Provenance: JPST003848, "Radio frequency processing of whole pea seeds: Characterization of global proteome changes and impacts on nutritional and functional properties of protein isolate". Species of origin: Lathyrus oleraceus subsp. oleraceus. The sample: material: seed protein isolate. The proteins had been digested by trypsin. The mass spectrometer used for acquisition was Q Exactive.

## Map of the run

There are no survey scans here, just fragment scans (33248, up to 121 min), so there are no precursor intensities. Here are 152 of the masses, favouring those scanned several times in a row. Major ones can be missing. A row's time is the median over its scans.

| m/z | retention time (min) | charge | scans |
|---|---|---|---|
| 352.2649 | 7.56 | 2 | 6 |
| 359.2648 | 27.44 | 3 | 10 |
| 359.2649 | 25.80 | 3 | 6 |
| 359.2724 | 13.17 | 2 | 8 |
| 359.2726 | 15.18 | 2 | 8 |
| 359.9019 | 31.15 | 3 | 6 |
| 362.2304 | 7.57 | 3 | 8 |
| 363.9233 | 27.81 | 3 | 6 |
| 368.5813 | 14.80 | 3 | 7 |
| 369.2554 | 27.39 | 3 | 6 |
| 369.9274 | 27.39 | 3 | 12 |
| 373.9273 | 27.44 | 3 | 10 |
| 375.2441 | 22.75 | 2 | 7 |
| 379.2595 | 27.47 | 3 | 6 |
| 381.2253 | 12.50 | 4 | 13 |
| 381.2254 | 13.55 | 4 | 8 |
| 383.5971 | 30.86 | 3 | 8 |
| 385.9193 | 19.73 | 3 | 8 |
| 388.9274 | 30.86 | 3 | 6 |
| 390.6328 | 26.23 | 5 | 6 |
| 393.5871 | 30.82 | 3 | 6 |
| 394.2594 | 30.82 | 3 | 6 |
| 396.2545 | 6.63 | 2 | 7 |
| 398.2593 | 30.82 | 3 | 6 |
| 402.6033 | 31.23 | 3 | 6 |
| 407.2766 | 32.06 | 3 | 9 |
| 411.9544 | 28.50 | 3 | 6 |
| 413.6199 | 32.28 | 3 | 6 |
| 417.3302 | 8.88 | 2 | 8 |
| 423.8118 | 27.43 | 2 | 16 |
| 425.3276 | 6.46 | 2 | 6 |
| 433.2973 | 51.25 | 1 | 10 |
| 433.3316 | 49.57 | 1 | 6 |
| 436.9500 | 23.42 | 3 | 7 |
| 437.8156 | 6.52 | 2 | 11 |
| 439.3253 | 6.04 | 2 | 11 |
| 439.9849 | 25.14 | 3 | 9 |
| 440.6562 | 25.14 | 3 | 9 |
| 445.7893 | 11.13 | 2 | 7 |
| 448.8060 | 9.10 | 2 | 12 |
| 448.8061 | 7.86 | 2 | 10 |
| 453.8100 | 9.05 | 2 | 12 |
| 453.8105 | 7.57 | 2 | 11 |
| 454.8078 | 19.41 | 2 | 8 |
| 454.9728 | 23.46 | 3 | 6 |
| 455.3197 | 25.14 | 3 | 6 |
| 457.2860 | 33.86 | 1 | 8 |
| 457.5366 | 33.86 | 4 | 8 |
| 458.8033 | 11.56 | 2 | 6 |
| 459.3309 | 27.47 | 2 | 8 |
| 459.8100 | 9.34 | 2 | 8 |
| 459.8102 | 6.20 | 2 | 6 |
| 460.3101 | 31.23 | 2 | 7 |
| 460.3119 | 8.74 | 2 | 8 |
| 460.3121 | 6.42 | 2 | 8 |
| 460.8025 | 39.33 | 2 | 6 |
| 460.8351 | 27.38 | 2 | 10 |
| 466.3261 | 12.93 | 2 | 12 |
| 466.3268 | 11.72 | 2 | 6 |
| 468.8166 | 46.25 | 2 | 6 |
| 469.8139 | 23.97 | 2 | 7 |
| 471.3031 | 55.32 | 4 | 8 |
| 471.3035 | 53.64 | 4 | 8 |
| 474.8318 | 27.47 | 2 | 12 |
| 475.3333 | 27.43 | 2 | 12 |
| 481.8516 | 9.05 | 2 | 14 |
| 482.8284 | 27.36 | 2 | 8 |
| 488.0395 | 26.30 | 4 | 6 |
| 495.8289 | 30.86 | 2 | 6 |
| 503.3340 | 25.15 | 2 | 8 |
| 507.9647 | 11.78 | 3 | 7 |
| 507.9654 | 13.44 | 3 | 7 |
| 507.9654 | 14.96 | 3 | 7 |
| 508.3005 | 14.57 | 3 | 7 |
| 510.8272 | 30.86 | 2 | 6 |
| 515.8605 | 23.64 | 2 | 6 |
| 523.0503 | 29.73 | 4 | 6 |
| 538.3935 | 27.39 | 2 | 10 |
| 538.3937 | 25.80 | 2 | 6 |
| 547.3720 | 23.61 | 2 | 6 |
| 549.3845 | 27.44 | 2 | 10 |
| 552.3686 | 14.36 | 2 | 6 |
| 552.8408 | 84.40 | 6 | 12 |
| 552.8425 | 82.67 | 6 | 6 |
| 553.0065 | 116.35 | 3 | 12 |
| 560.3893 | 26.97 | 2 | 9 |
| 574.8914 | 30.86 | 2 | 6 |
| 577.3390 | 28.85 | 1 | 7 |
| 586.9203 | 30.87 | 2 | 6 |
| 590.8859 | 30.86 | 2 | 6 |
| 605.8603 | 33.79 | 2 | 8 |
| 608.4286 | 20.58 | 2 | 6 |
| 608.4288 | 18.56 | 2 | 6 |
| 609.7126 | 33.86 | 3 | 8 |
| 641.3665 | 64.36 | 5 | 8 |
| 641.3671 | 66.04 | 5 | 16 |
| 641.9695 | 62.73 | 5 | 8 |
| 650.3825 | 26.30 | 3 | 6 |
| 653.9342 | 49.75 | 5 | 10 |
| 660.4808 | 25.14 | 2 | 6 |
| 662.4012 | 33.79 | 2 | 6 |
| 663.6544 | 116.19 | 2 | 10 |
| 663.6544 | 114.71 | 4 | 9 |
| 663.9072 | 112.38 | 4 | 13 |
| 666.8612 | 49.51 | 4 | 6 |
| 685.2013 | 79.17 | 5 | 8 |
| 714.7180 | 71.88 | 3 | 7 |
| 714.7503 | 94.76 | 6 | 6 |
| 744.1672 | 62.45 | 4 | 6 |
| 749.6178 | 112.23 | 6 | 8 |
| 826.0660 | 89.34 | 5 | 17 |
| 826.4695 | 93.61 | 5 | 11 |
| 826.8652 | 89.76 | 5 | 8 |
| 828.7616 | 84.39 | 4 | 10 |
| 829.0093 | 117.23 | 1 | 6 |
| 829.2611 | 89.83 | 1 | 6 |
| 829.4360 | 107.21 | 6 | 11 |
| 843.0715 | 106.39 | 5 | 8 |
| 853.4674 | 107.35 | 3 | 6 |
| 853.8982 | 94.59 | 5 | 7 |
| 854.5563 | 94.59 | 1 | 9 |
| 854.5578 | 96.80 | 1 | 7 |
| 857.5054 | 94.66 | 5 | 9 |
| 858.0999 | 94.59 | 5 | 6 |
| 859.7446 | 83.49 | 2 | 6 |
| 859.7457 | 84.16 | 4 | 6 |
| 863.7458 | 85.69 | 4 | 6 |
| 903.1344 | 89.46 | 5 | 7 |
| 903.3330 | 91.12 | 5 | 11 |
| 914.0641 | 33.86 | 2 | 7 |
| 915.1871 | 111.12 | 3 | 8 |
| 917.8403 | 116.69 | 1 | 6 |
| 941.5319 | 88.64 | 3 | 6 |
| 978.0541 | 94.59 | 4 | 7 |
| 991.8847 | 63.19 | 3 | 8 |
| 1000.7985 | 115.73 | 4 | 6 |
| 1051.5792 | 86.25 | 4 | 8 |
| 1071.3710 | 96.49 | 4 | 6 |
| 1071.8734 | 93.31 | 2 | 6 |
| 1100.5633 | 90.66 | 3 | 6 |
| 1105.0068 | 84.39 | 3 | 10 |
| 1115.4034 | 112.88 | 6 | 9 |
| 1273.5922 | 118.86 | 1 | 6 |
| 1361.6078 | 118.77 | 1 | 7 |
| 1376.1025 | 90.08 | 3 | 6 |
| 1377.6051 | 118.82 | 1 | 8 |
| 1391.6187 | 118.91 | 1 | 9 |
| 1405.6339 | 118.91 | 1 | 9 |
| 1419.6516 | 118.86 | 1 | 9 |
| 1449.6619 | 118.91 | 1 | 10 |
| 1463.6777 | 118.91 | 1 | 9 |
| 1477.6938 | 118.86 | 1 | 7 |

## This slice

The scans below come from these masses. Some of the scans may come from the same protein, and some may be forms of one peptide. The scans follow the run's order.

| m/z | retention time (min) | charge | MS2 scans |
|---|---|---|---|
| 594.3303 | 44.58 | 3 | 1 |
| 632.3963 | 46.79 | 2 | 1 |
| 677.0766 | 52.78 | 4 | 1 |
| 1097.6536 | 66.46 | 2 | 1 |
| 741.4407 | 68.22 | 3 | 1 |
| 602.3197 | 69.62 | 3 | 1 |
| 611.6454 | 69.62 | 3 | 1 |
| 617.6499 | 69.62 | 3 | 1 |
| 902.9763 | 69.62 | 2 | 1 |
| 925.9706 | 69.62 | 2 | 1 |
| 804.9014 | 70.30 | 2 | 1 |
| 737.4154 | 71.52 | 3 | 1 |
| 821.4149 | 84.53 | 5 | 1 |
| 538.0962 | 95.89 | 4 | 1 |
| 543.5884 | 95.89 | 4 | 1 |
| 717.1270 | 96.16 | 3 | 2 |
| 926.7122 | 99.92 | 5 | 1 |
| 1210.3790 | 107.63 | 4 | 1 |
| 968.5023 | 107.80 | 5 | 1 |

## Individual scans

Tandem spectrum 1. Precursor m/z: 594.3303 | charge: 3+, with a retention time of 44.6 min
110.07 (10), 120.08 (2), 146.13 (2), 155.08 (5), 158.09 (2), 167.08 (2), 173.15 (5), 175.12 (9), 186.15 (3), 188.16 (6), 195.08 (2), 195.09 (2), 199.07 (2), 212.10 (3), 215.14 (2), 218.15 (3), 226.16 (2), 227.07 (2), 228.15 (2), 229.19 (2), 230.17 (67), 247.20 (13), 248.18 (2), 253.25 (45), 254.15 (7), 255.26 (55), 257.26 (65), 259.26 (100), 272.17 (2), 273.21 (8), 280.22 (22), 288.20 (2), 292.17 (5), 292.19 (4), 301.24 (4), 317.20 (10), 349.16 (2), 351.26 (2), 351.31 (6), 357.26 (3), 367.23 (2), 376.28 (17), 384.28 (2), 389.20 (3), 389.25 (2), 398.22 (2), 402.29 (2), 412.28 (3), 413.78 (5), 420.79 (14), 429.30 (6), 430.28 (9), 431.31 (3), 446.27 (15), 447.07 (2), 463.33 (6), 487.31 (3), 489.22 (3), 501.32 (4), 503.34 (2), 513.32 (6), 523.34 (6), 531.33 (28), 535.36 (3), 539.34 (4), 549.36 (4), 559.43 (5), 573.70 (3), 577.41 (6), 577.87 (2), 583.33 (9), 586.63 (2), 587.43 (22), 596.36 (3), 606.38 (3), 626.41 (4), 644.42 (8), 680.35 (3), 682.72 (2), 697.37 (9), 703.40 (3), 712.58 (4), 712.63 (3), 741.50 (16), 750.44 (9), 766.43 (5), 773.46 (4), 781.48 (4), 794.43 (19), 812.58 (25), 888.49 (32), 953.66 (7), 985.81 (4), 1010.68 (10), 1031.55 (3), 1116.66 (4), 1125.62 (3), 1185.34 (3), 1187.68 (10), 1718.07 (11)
Top candidate: [TMT6plex]-SLTLEDVPNHGTIR, probability 99%
What each peak is: {"H immonium": 110.07, "y1-NH3": 158.09, "y1": 175.12, "tag ion": 230.17, "y2": 288.20, "y5++": 292.17, "b1": 317.20, "internal PNH": 349.16, "y7-NH3++": 389.20, "y3": 389.25, "a2": 402.29, "b2-H2O": 412.28, "b2": 430.28, "y4": 446.27, "a3": 503.34, "b3-H2O": 513.32, "b3": 531.33, "y5": 583.33, "b4-H2O": 626.41, "b4": 644.42, "y6-NH3": 680.35, "y6": 697.37, "b5": 773.46, "y7": 794.43, "b6": 888.49}

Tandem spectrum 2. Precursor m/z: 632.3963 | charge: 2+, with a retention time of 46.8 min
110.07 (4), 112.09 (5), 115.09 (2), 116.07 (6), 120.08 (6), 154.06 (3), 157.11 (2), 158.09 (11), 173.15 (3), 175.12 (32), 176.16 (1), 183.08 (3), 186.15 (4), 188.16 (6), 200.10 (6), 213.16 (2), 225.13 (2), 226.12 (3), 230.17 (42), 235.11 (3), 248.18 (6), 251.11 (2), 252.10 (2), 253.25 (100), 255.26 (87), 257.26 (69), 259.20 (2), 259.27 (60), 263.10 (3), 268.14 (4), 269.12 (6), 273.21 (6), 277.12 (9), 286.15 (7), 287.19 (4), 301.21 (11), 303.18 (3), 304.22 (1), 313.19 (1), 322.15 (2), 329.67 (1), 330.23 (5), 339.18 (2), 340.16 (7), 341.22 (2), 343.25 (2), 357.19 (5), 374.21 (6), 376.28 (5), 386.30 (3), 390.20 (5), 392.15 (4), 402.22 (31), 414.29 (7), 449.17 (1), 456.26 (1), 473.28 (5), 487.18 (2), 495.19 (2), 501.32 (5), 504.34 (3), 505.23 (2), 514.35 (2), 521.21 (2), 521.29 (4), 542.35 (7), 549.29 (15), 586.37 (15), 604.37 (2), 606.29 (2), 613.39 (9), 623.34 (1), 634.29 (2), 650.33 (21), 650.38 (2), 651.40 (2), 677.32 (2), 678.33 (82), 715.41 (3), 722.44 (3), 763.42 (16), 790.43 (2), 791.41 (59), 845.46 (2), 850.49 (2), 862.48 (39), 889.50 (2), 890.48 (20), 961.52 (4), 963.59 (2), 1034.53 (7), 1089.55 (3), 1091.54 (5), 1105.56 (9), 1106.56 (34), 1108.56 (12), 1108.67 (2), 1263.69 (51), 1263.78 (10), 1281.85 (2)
Top candidate: [TMT6plex]-ALQAFQK[TMT6plex], probability 90%
What each peak is: {"F immonium": 120.08, "tag ion": 230.17, "a1": 273.21, "b1": 301.21, "y1": 376.28, "a2": 386.30, "b2": 414.29, "y2": 504.34, "a3": 514.35, "b3": 542.35, "b4": 613.39, "y3": 651.40, "y4": 722.44, "y5": 850.49, "y6": 963.59, "prec": 1263.78}
Another precursor seems to contribute: [TMT6plex]-GDFELVAQR/2 at m/z 632.35, with y1 175.12, y2 303.18, y3 374.21, b2 402.22, y4 473.28, b3 549.29, y5 586.37, b4 678.33, y6 715.41, b5 791.41, y7 862.48, b6 890.48, b7 961.52

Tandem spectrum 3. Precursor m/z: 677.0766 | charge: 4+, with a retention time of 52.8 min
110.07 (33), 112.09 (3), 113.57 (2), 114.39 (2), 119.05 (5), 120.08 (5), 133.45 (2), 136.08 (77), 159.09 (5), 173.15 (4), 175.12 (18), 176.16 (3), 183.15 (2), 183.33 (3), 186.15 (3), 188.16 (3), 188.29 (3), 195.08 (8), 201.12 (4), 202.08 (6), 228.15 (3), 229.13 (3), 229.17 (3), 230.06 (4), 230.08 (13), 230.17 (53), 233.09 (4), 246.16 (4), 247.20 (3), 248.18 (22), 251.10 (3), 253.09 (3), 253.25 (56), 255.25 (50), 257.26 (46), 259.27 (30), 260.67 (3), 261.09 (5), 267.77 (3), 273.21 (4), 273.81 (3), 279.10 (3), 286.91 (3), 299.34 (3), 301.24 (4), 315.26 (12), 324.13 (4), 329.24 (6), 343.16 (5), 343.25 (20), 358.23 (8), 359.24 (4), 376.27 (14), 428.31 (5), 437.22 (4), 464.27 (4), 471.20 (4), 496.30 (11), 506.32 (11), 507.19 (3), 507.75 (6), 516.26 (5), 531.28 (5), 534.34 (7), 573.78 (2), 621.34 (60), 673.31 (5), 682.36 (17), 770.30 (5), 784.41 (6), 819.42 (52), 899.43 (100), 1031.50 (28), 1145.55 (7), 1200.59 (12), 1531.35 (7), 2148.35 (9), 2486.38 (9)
Top candidate: [TMT6plex]-IYDYDVYNDLGNPDHGEHLAR, probability 99%
What each peak is: {"H immonium": 110.07, "R-NH3 immonium": 112.09, "Y immonium": 136.08, "y1": 175.12, "internal ND-CO": 202.08, "y2-NH3": 229.13, "internal ND": 230.08, "tag ion": 230.17, "y2": 246.16, "internal YD-CO": 251.10, "internal DH": 253.09, "y7+++": 273.81, "internal YD": 279.10, "a1": 315.26, "internal HGE": 324.13, "internal NDL": 343.16, "b1": 343.25, "y3": 359.24, "internal GEHL": 437.22, "y4": 496.30, "b2": 506.32, "y9++": 516.26, "b3": 621.34, "y6": 682.36, "b4": 784.41, "y7": 819.42, "b5": 899.43, "y9": 1031.50, "y10": 1145.55}

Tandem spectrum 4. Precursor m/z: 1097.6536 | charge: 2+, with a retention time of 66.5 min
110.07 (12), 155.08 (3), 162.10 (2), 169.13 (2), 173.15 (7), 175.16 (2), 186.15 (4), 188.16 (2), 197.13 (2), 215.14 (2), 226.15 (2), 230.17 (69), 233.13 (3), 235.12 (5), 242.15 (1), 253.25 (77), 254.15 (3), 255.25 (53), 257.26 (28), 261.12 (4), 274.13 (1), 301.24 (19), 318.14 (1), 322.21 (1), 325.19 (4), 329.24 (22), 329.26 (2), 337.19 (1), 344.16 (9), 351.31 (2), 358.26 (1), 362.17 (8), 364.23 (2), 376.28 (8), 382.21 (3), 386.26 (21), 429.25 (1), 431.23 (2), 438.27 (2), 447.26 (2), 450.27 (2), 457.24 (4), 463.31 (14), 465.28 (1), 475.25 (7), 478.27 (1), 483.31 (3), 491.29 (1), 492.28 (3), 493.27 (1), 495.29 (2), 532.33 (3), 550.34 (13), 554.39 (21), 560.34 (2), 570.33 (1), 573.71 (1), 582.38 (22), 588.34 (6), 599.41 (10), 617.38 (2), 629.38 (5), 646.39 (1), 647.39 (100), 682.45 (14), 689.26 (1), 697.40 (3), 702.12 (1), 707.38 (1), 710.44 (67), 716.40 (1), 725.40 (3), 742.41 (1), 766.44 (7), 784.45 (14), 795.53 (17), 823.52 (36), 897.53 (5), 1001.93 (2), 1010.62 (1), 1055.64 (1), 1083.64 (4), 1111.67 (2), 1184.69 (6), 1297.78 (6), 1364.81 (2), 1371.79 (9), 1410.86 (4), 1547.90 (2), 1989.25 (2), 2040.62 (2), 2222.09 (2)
Top candidate: [TMT6plex]-VGPVQLPYTLLHPSSK[TMT6plex], probability 99%
What each peak is: {"H immonium": 110.07, "internal GP": 155.08, "internal PV-CO": 169.13, "internal PV": 197.13, "internal TL": 215.14, "tag ion": 230.17, "internal PY-CO": 233.13, "internal HP": 235.12, "internal QL": 242.15, "internal GPV": 254.15, "internal PY": 261.12, "a1": 301.24, "internal PVQ": 325.19, "b1": 329.24, "internal PYT-H2O": 344.16, "a2": 358.26, "internal PYT": 362.17, "internal LLH": 364.23, "y1": 376.28, "internal GPVQ": 382.21, "b2": 386.26, "internal PVQL": 438.27, "y2": 463.31, "internal TLLH": 465.28, "internal LPYT": 475.25, "b3": 483.31, "internal YTLL": 491.29, "y3-H2O": 532.33, "y3": 550.34, "a4": 554.39, "b4": 582.38, "internal PYTLL": 588.34, "y4-H2O": 629.38, "y4": 647.39, "a5": 682.45, "b5": 710.44, "internal PYTLLH": 725.40, "y5-H2O": 766.44, "y5": 784.45, "a6": 795.53, "b6": 823.52, "y6": 897.53, "y7": 1010.62, "a8": 1055.64, "b8": 1083.64, "y8": 1111.67, "b9": 1184.69, "b10": 1297.78, "y10": 1371.79, "b11": 1410.86, "b12": 1547.90}

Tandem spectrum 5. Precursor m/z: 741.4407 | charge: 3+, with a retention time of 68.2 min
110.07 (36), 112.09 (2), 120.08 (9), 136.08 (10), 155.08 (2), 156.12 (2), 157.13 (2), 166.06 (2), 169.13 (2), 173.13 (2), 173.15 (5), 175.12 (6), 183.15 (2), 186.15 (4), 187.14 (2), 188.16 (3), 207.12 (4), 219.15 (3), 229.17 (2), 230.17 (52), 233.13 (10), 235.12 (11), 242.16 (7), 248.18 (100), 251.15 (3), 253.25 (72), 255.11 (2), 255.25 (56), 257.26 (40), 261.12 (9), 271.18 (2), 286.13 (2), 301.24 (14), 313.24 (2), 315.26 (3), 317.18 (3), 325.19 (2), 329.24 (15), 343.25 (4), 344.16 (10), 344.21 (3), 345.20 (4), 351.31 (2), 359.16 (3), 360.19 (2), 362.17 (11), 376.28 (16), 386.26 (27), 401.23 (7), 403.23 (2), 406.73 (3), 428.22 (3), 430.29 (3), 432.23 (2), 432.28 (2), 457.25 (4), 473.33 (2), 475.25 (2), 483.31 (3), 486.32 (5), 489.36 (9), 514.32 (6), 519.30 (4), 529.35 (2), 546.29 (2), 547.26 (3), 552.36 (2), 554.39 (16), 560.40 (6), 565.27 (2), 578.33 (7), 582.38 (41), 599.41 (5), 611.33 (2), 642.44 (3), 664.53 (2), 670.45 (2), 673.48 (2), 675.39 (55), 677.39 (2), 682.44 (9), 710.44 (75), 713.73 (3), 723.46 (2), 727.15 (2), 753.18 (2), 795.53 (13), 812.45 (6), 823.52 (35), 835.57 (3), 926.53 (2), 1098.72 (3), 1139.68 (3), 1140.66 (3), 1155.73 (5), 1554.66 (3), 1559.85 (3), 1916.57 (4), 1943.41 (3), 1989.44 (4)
Top candidate: [TMT6plex]-VGPVQLPYTLLHPS[Formyl]SK[TMT6plex], probability 45%; or [TMT6plex]-VGPVQLPYTLLHPSS[Formyl]K[TMT6plex], probability 40%
Positional isomers that this scan does not fully resolve.
What each peak is (top candidate): {"H immonium": 110.07, "Y immonium": 136.08, "tag ion": 230.17, "a1": 301.24, "internal PVQ": 325.19, "b1": 329.24, "internal PYT-H2O": 344.16, "internal PYT": 362.17, "y1": 376.28, "b2": 386.26, "y5++": 406.73, "internal LPYT": 475.25, "b3": 483.31, "a4": 554.39, "y3": 578.33, "b4": 582.38, "y4": 675.39, "a5": 682.44, "b5": 710.44, "a6": 795.53, "y5": 812.45, "b6": 823.52}

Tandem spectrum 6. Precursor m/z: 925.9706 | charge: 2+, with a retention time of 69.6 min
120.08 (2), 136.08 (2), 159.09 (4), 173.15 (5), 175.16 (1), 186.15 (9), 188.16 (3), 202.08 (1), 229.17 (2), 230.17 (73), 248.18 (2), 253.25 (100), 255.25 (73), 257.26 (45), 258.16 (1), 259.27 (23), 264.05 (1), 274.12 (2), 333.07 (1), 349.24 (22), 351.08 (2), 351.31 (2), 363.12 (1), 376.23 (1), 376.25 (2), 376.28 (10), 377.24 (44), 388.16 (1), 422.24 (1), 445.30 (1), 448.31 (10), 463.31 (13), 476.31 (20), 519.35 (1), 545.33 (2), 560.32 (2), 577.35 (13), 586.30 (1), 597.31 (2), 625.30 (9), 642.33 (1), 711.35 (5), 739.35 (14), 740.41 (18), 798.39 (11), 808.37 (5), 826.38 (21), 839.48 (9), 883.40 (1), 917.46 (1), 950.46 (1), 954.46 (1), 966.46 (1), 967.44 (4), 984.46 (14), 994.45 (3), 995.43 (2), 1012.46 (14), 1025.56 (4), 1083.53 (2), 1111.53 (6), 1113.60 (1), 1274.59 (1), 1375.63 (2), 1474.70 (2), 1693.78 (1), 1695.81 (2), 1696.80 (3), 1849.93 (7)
Top candidate: [+229.1629]-FVC[+45.9877]NSWVYNSK[+229.1629], probability 90%
What each peak is: {"F immonium": 120.08, "Y immonium": 136.08, "W immonium": 159.09, "tag ion": 230.17, "internal C[+45.9877]NS-H2O": 333.07, "a1": 349.24, "internal C[+45.9877]NS": 351.08, "internal VC[+45.9877]N": 363.12, "y1": 376.28, "b1": 377.24, "internal NSW": 388.16, "y2-H2O": 445.30, "a2": 448.31, "y2": 463.31, "b2": 476.31, "y3-NH3": 560.32, "y3": 577.35, "a3": 597.31, "b3": 625.30, "a4": 711.35, "b4": 739.35, "y4": 740.41, "a5": 798.39, "b5-H2O": 808.37, "b5": 826.38, "y5": 839.48, "prec-NH3++": 917.46, "a6": 984.46, "b6-H2O": 994.45, "b6-NH3": 995.43, "b6": 1012.46, "y6": 1025.56, "a7": 1083.53, "b7": 1111.53, "b8": 1274.59, "y9": 1375.63, "y10": 1474.70}

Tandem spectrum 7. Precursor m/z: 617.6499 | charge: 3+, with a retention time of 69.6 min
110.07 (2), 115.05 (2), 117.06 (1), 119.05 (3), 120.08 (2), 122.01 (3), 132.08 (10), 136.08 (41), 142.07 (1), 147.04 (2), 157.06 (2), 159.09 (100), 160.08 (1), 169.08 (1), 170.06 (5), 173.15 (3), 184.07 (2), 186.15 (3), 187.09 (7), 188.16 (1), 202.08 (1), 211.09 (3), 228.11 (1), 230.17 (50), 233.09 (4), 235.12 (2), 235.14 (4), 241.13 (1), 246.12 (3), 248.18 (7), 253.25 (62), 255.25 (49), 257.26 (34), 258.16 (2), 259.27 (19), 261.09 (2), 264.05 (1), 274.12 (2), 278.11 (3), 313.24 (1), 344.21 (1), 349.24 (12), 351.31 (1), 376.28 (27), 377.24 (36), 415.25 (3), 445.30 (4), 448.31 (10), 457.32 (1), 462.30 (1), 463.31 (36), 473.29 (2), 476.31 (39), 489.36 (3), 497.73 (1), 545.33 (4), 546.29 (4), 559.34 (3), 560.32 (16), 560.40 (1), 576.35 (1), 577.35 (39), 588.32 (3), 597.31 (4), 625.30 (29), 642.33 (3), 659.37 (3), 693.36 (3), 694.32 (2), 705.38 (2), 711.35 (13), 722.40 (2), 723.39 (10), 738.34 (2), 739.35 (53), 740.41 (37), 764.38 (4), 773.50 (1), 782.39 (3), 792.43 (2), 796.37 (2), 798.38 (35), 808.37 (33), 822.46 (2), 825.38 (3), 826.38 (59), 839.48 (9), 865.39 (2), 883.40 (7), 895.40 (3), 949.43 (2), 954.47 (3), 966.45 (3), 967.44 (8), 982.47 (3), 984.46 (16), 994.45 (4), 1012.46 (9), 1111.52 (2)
Same neutral mass as scan 6, at another charge and at about the same time. Shared peaks include that scan's b5, b6, b7, y1, y2, y3, y4 and y5.
Top candidate: [+229.1629]-FVC[+45.9877]NSWVYNSK[+229.1629], probability 90%
What each peak is: {"F immonium": 120.08, "Y immonium": 136.08, "W immonium": 159.09, "internal NS-H2O": 184.07, "internal NS": 202.08, "tag ion": 230.17, "internal SW-CO": 246.12, "internal C[+45.9877]N": 264.05, "internal SW": 274.12, "internal YN": 278.11, "a1": 349.24, "y1": 376.28, "b1": 377.24, "y2-H2O": 445.30, "a2": 448.31, "y2": 463.31, "b2": 476.31, "y3-H2O": 559.34, "y3-NH3": 560.32, "y3": 577.35, "a3": 597.31, "b3": 625.30, "a4": 711.35, "y4-H2O": 722.40, "y4-NH3": 723.39, "b4": 739.35, "y4": 740.41, "a5": 798.38, "b5-H2O": 808.37, "y5-NH3": 822.46, "b5": 826.38, "y5": 839.48, "a6": 984.46, "b6-H2O": 994.45, "b6": 1012.46, "b7": 1111.52}

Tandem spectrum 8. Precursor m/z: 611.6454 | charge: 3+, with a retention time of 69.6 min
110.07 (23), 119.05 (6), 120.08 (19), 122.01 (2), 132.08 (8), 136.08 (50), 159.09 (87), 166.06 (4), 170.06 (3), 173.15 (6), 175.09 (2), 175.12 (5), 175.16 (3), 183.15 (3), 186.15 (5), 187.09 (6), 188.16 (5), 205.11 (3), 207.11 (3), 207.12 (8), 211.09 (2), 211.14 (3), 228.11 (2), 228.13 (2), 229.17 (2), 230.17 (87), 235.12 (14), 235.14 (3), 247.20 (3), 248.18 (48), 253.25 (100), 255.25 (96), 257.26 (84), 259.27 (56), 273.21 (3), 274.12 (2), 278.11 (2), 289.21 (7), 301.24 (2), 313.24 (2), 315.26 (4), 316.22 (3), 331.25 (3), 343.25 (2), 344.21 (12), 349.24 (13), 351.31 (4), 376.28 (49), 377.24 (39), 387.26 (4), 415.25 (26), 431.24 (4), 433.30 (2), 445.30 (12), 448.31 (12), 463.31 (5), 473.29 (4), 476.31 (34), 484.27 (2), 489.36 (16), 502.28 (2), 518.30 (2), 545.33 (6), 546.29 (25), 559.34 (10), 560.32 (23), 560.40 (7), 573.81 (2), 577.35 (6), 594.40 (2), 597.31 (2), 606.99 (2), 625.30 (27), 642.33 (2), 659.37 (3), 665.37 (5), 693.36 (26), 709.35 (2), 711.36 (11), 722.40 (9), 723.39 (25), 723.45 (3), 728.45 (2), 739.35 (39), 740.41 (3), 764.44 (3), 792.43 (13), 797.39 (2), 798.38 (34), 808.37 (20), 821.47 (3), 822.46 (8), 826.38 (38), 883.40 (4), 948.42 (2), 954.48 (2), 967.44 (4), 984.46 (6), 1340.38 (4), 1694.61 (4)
Top candidate: no peptide assigned

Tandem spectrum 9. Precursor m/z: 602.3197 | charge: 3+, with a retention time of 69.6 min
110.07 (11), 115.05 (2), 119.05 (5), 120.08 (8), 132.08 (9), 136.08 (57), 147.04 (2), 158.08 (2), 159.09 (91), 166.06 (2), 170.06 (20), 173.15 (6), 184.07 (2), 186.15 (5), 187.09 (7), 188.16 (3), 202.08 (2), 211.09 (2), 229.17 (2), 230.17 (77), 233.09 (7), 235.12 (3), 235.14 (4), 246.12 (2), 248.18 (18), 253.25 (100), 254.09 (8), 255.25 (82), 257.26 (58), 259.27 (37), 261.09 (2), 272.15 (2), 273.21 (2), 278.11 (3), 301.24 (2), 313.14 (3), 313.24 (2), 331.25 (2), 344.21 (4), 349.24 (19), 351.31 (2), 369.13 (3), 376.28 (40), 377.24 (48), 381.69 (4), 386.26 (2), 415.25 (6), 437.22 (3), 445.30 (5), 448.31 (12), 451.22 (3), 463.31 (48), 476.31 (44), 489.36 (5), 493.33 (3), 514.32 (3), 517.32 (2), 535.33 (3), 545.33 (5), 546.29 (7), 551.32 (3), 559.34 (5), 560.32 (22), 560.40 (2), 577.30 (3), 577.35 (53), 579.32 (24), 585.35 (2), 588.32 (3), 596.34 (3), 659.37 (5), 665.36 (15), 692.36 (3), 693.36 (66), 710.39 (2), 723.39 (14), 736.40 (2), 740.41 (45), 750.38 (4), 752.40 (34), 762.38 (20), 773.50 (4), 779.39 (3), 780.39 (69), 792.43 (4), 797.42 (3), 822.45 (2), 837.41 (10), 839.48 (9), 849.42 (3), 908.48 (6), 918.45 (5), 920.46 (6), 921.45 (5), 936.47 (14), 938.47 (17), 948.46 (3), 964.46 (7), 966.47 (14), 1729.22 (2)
Relative to scan 6, this peptide measures about 45.99 Da lighter. Recurring here: that scan's b1, b2, y1, y2, y3, y4 and y5. Shifted by that mass: scan 6's b3 to 579.32, b4 to 693.36, b5 to 780.39, b6 to 966.47.
Top candidate: [+229.1629]-FVCNSWVYNSK[+229.1629], probability 90%
What each peak is: {"F immonium": 120.08, "Y immonium": 136.08, "W immonium": 159.09, "internal NS-H2O": 184.07, "internal NS": 202.08, "tag ion": 230.17, "internal YN": 278.11, "a1": 349.24, "y1": 376.28, "b1": 377.24, "y2-H2O": 445.30, "a2": 448.31, "y2": 463.31, "b2": 476.31, "a3": 551.32, "y3-H2O": 559.34, "y3-NH3": 560.32, "y3": 577.35, "b3": 579.32, "a4": 665.36, "b4": 693.36, "y4-NH3": 723.39, "y4": 740.41, "a5": 752.40, "b5-H2O": 762.38, "b5": 780.39, "y5-NH3": 822.45, "y5": 839.48, "a6": 938.47, "b6-H2O": 948.46, "b6": 966.47}

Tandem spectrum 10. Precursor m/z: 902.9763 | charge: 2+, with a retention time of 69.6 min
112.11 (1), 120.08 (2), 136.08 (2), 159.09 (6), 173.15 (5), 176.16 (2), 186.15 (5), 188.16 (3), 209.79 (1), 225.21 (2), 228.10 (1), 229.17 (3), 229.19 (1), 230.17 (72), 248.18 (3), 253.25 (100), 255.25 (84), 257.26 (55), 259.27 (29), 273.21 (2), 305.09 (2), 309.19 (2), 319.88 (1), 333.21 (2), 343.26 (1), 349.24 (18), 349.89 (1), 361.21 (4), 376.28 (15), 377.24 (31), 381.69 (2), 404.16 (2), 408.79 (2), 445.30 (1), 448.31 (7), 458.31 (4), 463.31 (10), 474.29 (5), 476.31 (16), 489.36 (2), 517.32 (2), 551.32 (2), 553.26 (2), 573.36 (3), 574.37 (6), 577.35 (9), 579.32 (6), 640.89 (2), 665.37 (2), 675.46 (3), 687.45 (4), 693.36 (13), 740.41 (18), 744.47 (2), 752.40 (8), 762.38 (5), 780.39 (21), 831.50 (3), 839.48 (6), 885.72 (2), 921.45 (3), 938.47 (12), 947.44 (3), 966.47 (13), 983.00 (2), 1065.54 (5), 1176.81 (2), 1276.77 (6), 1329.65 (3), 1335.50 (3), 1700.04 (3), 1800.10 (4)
The same neutral mass as scan 9, in a different charge state and at about the same time. Recurring here: scan 9's b4, b5, b6, y1, y2, y3, y4 and y5.
Top candidate: [+229.1629]-FVCNSWVYNSK[+229.1629], probability 90%
What each peak is: {"F immonium": 120.08, "Y immonium": 136.08, "W immonium": 159.09, "tag ion": 230.17, "internal CNS": 305.09, "a1": 349.24, "y1": 376.28, "b1": 377.24, "internal VCNS": 404.16, "y2-H2O": 445.30, "a2": 448.31, "y2": 463.31, "b2": 476.31, "a3": 551.32, "y3": 577.35, "b3": 579.32, "a4": 665.37, "b4": 693.36, "y4": 740.41, "a5": 752.40, "b5-H2O": 762.38, "b5": 780.39, "y5": 839.48, "a6": 938.47, "b6": 966.47, "b7": 1065.54, "y9": 1329.65}

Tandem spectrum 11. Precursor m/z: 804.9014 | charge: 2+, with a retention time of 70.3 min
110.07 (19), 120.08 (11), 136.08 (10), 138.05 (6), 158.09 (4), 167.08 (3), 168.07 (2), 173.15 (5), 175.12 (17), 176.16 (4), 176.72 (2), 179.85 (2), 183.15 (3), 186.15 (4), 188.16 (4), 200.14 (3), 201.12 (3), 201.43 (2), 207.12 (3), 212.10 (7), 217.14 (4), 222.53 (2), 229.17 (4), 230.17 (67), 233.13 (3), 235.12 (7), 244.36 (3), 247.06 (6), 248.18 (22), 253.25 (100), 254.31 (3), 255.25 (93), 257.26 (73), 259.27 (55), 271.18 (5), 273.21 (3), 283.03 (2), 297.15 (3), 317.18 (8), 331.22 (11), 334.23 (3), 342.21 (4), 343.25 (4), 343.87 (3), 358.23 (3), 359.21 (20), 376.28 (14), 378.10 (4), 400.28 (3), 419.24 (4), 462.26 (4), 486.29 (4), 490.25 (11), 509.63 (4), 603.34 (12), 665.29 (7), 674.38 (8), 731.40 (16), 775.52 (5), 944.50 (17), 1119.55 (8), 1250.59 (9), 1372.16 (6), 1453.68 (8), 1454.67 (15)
Top candidate: [+229.1629]-EMLAGVNPC[+45.9877]MIR, probability 90%
What each peak is: {"y1-NH3": 158.09, "y1": 175.12, "tag ion": 230.17, "y2-NH3": 271.18, "a1": 331.22, "b1": 359.21, "y3": 419.24, "a2": 462.26, "b2": 490.25, "b3": 603.34, "y5": 665.29, "b4": 674.38, "b5": 731.40, "b7": 944.50, "y10": 1119.55, "y11": 1250.59}

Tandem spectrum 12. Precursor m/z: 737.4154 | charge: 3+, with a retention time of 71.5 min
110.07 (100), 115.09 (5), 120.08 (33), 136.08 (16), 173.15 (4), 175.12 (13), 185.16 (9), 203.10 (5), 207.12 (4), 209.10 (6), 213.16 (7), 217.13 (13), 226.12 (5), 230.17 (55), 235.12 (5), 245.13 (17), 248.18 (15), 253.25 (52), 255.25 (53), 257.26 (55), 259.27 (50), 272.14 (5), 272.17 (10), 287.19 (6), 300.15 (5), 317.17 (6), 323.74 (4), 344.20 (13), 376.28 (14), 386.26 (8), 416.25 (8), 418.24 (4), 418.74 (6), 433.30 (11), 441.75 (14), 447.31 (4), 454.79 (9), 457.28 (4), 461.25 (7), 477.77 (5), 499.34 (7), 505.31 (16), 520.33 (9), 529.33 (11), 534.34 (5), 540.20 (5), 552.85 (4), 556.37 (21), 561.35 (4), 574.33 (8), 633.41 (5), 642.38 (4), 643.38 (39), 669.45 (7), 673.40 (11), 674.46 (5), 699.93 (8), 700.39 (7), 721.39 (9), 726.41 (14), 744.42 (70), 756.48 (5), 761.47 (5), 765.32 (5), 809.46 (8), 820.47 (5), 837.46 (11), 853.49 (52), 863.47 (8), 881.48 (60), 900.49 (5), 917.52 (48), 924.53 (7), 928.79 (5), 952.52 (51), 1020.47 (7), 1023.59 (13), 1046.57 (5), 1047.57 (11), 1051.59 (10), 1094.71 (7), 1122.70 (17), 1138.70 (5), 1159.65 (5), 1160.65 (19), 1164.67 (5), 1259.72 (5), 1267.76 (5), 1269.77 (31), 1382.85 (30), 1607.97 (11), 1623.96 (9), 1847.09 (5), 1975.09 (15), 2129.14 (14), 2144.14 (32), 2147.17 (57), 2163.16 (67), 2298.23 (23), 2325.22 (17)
Top candidate: [TMT6plex]-WLNTHAVIEPFVIATNR, probability 99%
What each peak is: {"H immonium": 110.07, "F immonium": 120.08, "y1": 175.12, "tag ion": 230.17, "y2-NH3": 272.14, "internal PFV": 344.20, "b1": 416.25, "internal PFVI": 457.28, "y4": 461.25, "b2": 529.33, "y5": 574.33, "b3": 643.38, "y6": 673.40, "b4-H2O": 726.41, "b4": 744.42, "y7": 820.47, "a5": 853.49, "b5-H2O": 863.47, "b5": 881.48, "y8-NH3": 900.49, "y8": 917.52, "a6": 924.53, "b6": 952.52, "a7": 1023.59, "y9": 1046.57, "b7": 1051.59, "y10": 1159.65, "b8": 1164.67}

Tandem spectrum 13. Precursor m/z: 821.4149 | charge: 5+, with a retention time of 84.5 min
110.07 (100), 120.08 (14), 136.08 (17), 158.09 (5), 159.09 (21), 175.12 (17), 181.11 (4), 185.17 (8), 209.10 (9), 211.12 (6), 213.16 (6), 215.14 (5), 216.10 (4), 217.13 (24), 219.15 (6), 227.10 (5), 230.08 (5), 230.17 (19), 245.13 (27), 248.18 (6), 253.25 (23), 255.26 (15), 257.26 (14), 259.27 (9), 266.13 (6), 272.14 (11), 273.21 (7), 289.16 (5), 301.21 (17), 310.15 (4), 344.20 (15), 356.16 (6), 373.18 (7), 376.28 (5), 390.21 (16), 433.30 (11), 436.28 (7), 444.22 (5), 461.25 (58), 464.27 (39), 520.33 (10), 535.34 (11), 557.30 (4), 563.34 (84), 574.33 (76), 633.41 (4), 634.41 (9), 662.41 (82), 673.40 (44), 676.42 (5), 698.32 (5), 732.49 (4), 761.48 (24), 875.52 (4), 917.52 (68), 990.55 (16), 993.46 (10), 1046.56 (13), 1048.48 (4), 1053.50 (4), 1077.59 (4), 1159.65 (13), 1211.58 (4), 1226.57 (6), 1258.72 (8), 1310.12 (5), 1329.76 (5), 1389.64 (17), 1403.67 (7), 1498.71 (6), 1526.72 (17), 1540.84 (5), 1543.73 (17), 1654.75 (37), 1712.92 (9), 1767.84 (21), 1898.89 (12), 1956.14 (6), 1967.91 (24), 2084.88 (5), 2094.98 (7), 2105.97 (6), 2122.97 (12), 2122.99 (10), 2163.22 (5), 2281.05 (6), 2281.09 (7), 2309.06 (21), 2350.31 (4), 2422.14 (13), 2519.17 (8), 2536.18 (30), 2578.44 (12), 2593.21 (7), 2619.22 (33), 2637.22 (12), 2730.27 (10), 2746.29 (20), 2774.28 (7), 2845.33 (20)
Relative to scan 12, this peptide measures about 1892.81 Da heavier. The peaks in common include scan 12's y1, y4, y5, y6, y8, y9 and y10. Moved by the same mass: scan 12's b1 to 2309.06 (b17 here), b2 to 2422.14 (b18 here), b3 to 2536.18 (b19 here), b4 to 2637.22 (b20 here), b5 to 2774.28 (b21 here).
Top candidate: [+229.1629]-AYVVVNDSC[+45.9877]YHQLMSHWLNTHAVIEPFVIATNR, probability 90%
What each peak is: {"H immonium": 110.07, "F immonium": 120.08, "Y immonium": 136.08, "y1-NH3": 158.09, "W immonium": 159.09, "y1": 175.12, "internal VI-CO": 185.17, "internal HA": 209.10, "internal VI": 213.16, "internal NT": 216.10, "internal PF-CO": 217.13, "internal EP": 227.10, "internal ND": 230.08, "tag ion": 230.17, "internal PF": 245.13, "internal HQ": 266.13, "y2-NH3": 272.14, "a1": 273.21, "y2": 289.16, "b1": 301.21, "internal THA": 310.15, "internal PFV": 344.20, "y3-NH3": 373.18, "y3": 390.21, "a2": 436.28, "y4-NH3": 444.22, "y4": 461.25, "b2": 464.27, "a3": 535.34, "y5-NH3": 557.30, "b3": 563.34, "y5": 574.33, "a4": 634.41, "b4": 662.41, "y6": 673.40, "b5": 761.48, "b6": 875.52, "y8": 917.52, "b7": 990.55, "b15++": 993.46, "y9": 1046.56, "y10": 1159.65, "b18++": 1211.58, "b9": 1226.57, "y11": 1258.72, "b20-H2O++": 1310.12, "y12": 1329.76, "b10": 1389.64, "b12": 1654.75, "b13": 1767.84, "b14": 1898.89, "b15-H2O": 1967.91, "a16": 2094.98, "b16": 2122.97, "a17": 2281.05, "b17": 2309.06, "b18": 2422.14, "b19-NH3": 2519.17, "b19": 2536.18, "b20-H2O": 2619.22, "b20": 2637.22, "a21": 2746.29, "b21": 2774.28, "b22": 2845.33}

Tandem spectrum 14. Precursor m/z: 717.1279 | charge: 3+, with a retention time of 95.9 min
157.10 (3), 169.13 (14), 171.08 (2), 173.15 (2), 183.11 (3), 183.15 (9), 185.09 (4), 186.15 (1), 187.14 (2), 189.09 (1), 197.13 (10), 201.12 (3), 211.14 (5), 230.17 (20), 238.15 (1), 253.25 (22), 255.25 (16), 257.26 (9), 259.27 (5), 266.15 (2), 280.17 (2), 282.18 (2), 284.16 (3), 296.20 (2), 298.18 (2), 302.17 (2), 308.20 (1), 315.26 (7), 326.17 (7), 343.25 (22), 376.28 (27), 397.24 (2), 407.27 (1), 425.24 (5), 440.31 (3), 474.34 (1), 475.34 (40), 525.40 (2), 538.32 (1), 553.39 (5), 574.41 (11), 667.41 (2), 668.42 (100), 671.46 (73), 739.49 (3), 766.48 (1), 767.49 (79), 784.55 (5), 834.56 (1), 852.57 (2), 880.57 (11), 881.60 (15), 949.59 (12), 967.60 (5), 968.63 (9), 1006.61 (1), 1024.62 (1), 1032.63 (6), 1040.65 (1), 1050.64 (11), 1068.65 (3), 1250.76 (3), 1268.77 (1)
Top candidate: [TMT6plex]-LPLDVISTLSPLPVVK[TMT6plex], probability 50%; or [TMT6plex]-LPLDVISTISPLPVVK[TMT6plex], probability 50%
I/L variants: identical fragment masses.
What each peak is (top candidate): {"internal SP-CO": 157.10, "internal PV-CO": 169.13, "internal ST-H2O": 171.08, "internal IS-H2O": 183.11, "internal PL-CO": 183.15, "internal SP": 185.09, "internal ST": 189.09, "internal PV": 197.13, "internal IS": 201.12, "internal PL": 211.14, "tag ion": 230.17, "internal LSP-H2O": 280.17, "internal IST-H2O": 284.16, "internal PVV": 296.20, "internal LSP": 298.18, "internal IST": 302.17, "internal PLP": 308.20, "a1": 315.26, "internal PLD": 326.17, "b1": 343.25, "y1": 376.28, "internal PLPV": 407.27, "internal PLDV": 425.24, "b2": 440.31, "y2": 475.34, "a3": 525.40, "internal PLDVI": 538.32, "b3": 553.39, "y3": 574.41, "b4": 668.42, "y4": 671.46, "a5": 739.49, "b5": 767.49, "y5": 784.55, "a6": 852.57, "b6": 880.57, "y6": 881.60, "b7-H2O": 949.59, "b7": 967.60, "y7": 968.63, "a8": 1040.65, "b8-H2O": 1050.64, "b8": 1068.65, "b10-H2O": 1250.76, "b10": 1268.77}

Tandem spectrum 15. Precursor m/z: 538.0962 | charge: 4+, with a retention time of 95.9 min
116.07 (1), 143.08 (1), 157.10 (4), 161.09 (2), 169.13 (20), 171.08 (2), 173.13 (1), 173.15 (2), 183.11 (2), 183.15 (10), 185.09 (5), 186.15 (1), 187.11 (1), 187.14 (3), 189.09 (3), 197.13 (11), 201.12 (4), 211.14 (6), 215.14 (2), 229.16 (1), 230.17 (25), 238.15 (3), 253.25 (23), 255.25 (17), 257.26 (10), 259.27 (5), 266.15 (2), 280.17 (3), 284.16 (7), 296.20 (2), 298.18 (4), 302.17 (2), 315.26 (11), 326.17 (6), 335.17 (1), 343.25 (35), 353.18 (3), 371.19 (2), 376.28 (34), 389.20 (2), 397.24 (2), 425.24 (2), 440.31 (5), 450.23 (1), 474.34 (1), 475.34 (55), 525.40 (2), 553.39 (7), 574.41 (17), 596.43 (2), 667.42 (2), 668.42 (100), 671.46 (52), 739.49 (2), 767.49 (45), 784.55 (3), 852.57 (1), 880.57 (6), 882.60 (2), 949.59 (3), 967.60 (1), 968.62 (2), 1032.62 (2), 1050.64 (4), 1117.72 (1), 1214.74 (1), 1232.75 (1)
Top candidate: [TMT6plex]-LPLDVISTLSPLPVVK[TMT6plex], probability 50%; or [TMT6plex]-LPLDVISTISPLPVVK[TMT6plex], probability 50%
I/L variants: identical fragment masses.
What each peak is (top candidate): {"internal SP-CO": 157.10, "internal ST-CO": 161.09, "internal PV-CO": 169.13, "internal ST-H2O": 171.08, "internal IS-CO": 173.13, "internal IS-H2O": 183.11, "internal PL-CO": 183.15, "internal SP": 185.09, "internal TL-CO": 187.14, "internal ST": 189.09, "internal PV": 197.13, "internal IS": 201.12, "internal PL": 211.14, "internal TL": 215.14, "tag ion": 230.17, "internal LSP-H2O": 280.17, "internal IST-H2O": 284.16, "internal PVV": 296.20, "internal LSP": 298.18, "internal IST": 302.17, "a1": 315.26, "internal PLD": 326.17, "b1": 343.25, "y1": 376.28, "internal STLS": 389.20, "internal PLDV": 425.24, "b2": 440.31, "y2": 475.34, "a3": 525.40, "b3": 553.39, "y3": 574.41, "b4": 668.42, "y4": 671.46, "a5": 739.49, "b5": 767.49, "y5": 784.55, "a6": 852.57, "b6": 880.57, "b7-H2O": 949.59, "b7": 967.60, "y7": 968.62, "b8-H2O": 1050.64}

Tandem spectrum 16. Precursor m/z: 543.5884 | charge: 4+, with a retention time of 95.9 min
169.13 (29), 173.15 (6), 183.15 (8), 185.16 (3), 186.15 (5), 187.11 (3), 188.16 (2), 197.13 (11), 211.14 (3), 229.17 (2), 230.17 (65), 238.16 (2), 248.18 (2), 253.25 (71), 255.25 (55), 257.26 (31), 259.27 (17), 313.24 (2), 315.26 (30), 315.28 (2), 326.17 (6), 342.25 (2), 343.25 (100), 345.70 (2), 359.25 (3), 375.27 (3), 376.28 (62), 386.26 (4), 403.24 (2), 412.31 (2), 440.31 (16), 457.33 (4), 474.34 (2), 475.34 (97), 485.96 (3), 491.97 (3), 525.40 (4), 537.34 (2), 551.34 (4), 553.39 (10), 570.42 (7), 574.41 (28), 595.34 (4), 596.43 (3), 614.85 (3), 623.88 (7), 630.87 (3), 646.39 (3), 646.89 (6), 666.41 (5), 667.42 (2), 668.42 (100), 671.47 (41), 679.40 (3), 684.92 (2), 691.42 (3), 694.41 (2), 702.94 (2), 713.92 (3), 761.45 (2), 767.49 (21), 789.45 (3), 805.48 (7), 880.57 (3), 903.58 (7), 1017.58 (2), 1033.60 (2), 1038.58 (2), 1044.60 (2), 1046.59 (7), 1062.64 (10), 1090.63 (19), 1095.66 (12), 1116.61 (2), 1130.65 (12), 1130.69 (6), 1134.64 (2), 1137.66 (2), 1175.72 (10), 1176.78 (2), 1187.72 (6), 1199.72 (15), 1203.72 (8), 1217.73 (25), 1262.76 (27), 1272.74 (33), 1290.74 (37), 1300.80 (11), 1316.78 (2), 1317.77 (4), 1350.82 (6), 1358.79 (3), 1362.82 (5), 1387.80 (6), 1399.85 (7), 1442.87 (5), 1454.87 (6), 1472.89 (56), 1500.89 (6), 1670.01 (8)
Top candidate: no confident match

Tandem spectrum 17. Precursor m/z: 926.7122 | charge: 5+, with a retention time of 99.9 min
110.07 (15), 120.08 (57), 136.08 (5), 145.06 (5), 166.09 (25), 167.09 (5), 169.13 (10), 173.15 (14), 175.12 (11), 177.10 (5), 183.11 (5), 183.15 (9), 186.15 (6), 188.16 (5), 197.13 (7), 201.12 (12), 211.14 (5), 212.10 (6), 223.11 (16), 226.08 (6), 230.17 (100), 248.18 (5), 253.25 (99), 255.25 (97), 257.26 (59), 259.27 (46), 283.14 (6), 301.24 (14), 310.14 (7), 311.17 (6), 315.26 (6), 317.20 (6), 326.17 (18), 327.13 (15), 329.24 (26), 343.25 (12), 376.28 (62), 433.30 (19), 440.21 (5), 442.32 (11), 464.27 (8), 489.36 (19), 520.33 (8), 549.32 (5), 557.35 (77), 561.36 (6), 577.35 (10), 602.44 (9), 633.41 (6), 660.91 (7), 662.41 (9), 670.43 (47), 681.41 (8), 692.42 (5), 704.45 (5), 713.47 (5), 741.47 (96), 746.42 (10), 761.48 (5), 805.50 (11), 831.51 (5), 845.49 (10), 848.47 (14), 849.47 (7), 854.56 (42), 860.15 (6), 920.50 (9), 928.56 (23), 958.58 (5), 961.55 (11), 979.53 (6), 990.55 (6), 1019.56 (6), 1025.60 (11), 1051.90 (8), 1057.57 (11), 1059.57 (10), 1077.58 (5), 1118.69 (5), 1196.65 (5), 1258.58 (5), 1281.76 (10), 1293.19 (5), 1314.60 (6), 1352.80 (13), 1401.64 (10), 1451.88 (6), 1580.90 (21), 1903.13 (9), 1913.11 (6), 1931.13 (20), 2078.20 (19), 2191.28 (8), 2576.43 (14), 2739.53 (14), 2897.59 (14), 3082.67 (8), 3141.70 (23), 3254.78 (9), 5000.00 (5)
Top candidate: [TMT6plex]-SFLPSK[TMT6plex]YAVEMSSAVYK[TMT6plex]YWVFTDQALPNDLIK[TMT6plex] isolated at M+2, probability 70%; or [TMT6plex]-SFLPSK[TMT6plex]YAVEMSSAVYK[TMT6plex]YWVFTDQ[Deamidated]ALPNDLIK[TMT6plex] isolated at M+1, probability 20%
Either deamidation, or the instrument picked a heavier isotope.
What each peak is (top candidate): {"F immonium": 120.08, "Y immonium": 136.08, "tag ion": 230.17, "b1": 317.20, "y1": 376.28, "b2": 464.27, "y2": 489.36, "b3": 577.35, "y3": 602.44, "y5": 831.51, "y6": 928.56, "b15-H2O++": 1019.56, "y23+++": 1059.57, "b6": 1118.69, "y16-NH3++": 1196.65, "b7": 1281.76, "b8": 1352.80, "b9": 1451.88, "b10": 1580.90, "b17": 2576.43, "b18": 2739.53, "b22-H2O": 3254.78}

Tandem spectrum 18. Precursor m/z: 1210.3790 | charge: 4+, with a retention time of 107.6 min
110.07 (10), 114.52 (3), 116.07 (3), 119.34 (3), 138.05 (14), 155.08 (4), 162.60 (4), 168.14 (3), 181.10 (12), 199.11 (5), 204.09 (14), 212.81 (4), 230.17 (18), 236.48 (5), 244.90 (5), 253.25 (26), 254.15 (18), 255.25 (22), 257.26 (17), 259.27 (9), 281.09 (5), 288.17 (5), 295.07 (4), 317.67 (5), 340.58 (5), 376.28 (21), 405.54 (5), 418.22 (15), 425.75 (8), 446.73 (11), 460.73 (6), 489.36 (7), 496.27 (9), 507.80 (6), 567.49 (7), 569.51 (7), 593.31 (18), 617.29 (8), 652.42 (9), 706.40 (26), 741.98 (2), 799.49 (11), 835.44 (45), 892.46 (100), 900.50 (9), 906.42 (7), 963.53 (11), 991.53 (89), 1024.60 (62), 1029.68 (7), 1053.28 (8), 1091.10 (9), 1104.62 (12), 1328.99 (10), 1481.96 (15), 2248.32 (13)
Top candidate: [TMT6plex]-DTFLEGVLASLPTLGAGESAFNIHFEWDHEMGIPGAFYIK[TMT6plex], probability 90%
What each peak is: {"H immonium": 110.07, "internal PG": 155.08, "internal PT-H2O": 181.10, "internal PT": 199.11, "tag ion": 230.17, "y1": 376.28, "y2": 489.36, "b3": 593.31, "y3": 652.42, "b4": 706.40, "y4": 799.49, "b5": 835.44, "b6": 892.46, "a7": 963.53, "b7": 991.53, "y7": 1024.60, "b8": 1104.62}

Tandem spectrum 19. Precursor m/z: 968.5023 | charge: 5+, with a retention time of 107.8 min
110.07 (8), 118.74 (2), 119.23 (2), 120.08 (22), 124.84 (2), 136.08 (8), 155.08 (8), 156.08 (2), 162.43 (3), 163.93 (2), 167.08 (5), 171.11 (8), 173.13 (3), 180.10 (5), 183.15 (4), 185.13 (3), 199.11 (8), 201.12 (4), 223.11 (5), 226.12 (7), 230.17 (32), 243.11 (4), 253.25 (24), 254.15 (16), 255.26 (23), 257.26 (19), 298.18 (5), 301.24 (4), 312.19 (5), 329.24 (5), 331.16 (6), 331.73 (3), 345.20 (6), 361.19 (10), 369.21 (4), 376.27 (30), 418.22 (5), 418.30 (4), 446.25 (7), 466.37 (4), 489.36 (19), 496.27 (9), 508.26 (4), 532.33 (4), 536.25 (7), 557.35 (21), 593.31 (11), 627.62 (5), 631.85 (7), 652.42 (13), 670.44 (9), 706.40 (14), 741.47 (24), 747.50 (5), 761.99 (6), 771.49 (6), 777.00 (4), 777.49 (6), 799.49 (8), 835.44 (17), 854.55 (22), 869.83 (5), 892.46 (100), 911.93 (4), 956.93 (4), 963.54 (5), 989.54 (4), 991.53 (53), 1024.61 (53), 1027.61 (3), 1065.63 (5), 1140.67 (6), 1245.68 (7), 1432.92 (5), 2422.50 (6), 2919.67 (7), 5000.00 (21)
Same neutral mass as scan 18, at another charge and at about the same time. Recurring here: scan 18's b5, b6, b7, y1, y2, y3, y4 and y7.
Top candidate: [TMT6plex]-DTFLEGVLASLPTLGAGESAFNIHFEWDHEMGIPGAFYIK[TMT6plex], probability 90%
What each peak is: {"H immonium": 110.07, "F immonium": 120.08, "Y immonium": 136.08, "internal PG": 155.08, "internal LG": 171.11, "internal SL-CO": 173.13, "internal LA": 185.13, "internal PT": 199.11, "internal SL": 201.12, "internal PGA": 226.12, "tag ion": 230.17, "internal SLP": 298.18, "internal LPT": 312.19, "b1": 345.20, "internal ASLP": 369.21, "y1": 376.27, "b2": 446.25, "y2": 489.36, "internal PGAFY": 536.25, "b3": 593.31, "y3": 652.42, "b4": 706.40, "y4": 799.49, "b5": 835.44, "b6": 892.46, "a7": 963.54, "b7": 991.53, "y7": 1024.61}

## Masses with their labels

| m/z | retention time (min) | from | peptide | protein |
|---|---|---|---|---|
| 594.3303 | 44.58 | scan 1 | [TMT6plex]-SLTLEDVPNHGTIR | LOX1.2 |
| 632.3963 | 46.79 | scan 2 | [TMT6plex]-ALQAFQK[TMT6plex] | LOX1.2 |
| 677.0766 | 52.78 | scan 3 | [TMT6plex]-IYDYDVYNDLGNPDHGEHLAR | LOX1.2 |
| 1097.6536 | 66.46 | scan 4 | [TMT6plex]-VGPVQLPYTLLHPSSK[TMT6plex] | LOX1.2 |
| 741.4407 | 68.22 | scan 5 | [TMT6plex]-VGPVQLPYTLLHPS[Formyl]SK[TMT6plex] (site uncertain) | LOX1.2 |
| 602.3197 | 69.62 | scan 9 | [+229.1629]-FVCNSWVYNSK[+229.1629] | LOX1.2 |
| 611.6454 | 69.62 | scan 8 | no label | - |
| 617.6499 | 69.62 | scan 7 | [+229.1629]-FVC[+45.9877]NSWVYNSK[+229.1629] | LOX1.2 |
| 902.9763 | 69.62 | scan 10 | [+229.1629]-FVCNSWVYNSK[+229.1629] | LOX1.2 |
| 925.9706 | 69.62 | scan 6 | [+229.1629]-FVC[+45.9877]NSWVYNSK[+229.1629] | LOX1.2 |
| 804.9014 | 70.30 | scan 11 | [+229.1629]-EMLAGVNPC[+45.9877]MIR | LOX1.2 |
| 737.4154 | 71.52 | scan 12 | [TMT6plex]-WLNTHAVIEPFVIATNR | LOX1.2 |
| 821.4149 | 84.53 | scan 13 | [+229.1629]-AYVVVNDSC[+45.9877]YHQLMSHWLNTHAVIEPFVIATNR | LOX1.2 |
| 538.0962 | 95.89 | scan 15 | [TMT6plex]-LPLDVISTLSPLPVVK[TMT6plex] (I or L uncertain) | LOX1.2 |
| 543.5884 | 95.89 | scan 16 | no label | - |
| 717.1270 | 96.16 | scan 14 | [TMT6plex]-LPLDVISTLSPLPVVK[TMT6plex] (I or L uncertain) | LOX1.2 |
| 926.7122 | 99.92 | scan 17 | [TMT6plex]-SFLPSK[TMT6plex]YAVEMSSAVYK[TMT6plex]YWVFTDQALPNDLIK[TMT6plex] isolated at M+2 (uncertain) | LOX1.2 |
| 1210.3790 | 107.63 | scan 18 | [TMT6plex]-DTFLEGVLASLPTLGAGESAFNIHFEWDHEMGIPGAFYIK[TMT6plex] | LOX1.2 |
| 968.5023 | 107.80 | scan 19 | [TMT6plex]-DTFLEGVLASLPTLGAGESAFNIHFEWDHEMGIPGAFYIK[TMT6plex] | LOX1.2 |

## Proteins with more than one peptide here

- Scans 1, 2, 3, 4, 5, 6, 7, 9, 10, 11, 12, 13, 14, 15, 17, 18 and 19: 11 peptides of Seed linoleate 9S-lipoxygenase-2 (LOX1.2, P14856). These scans cover residues 87-126, 137-161, 209-229, 325-340, 375-386, 509-541, 582-613, 804-810 and 835-850 of its 864 residues.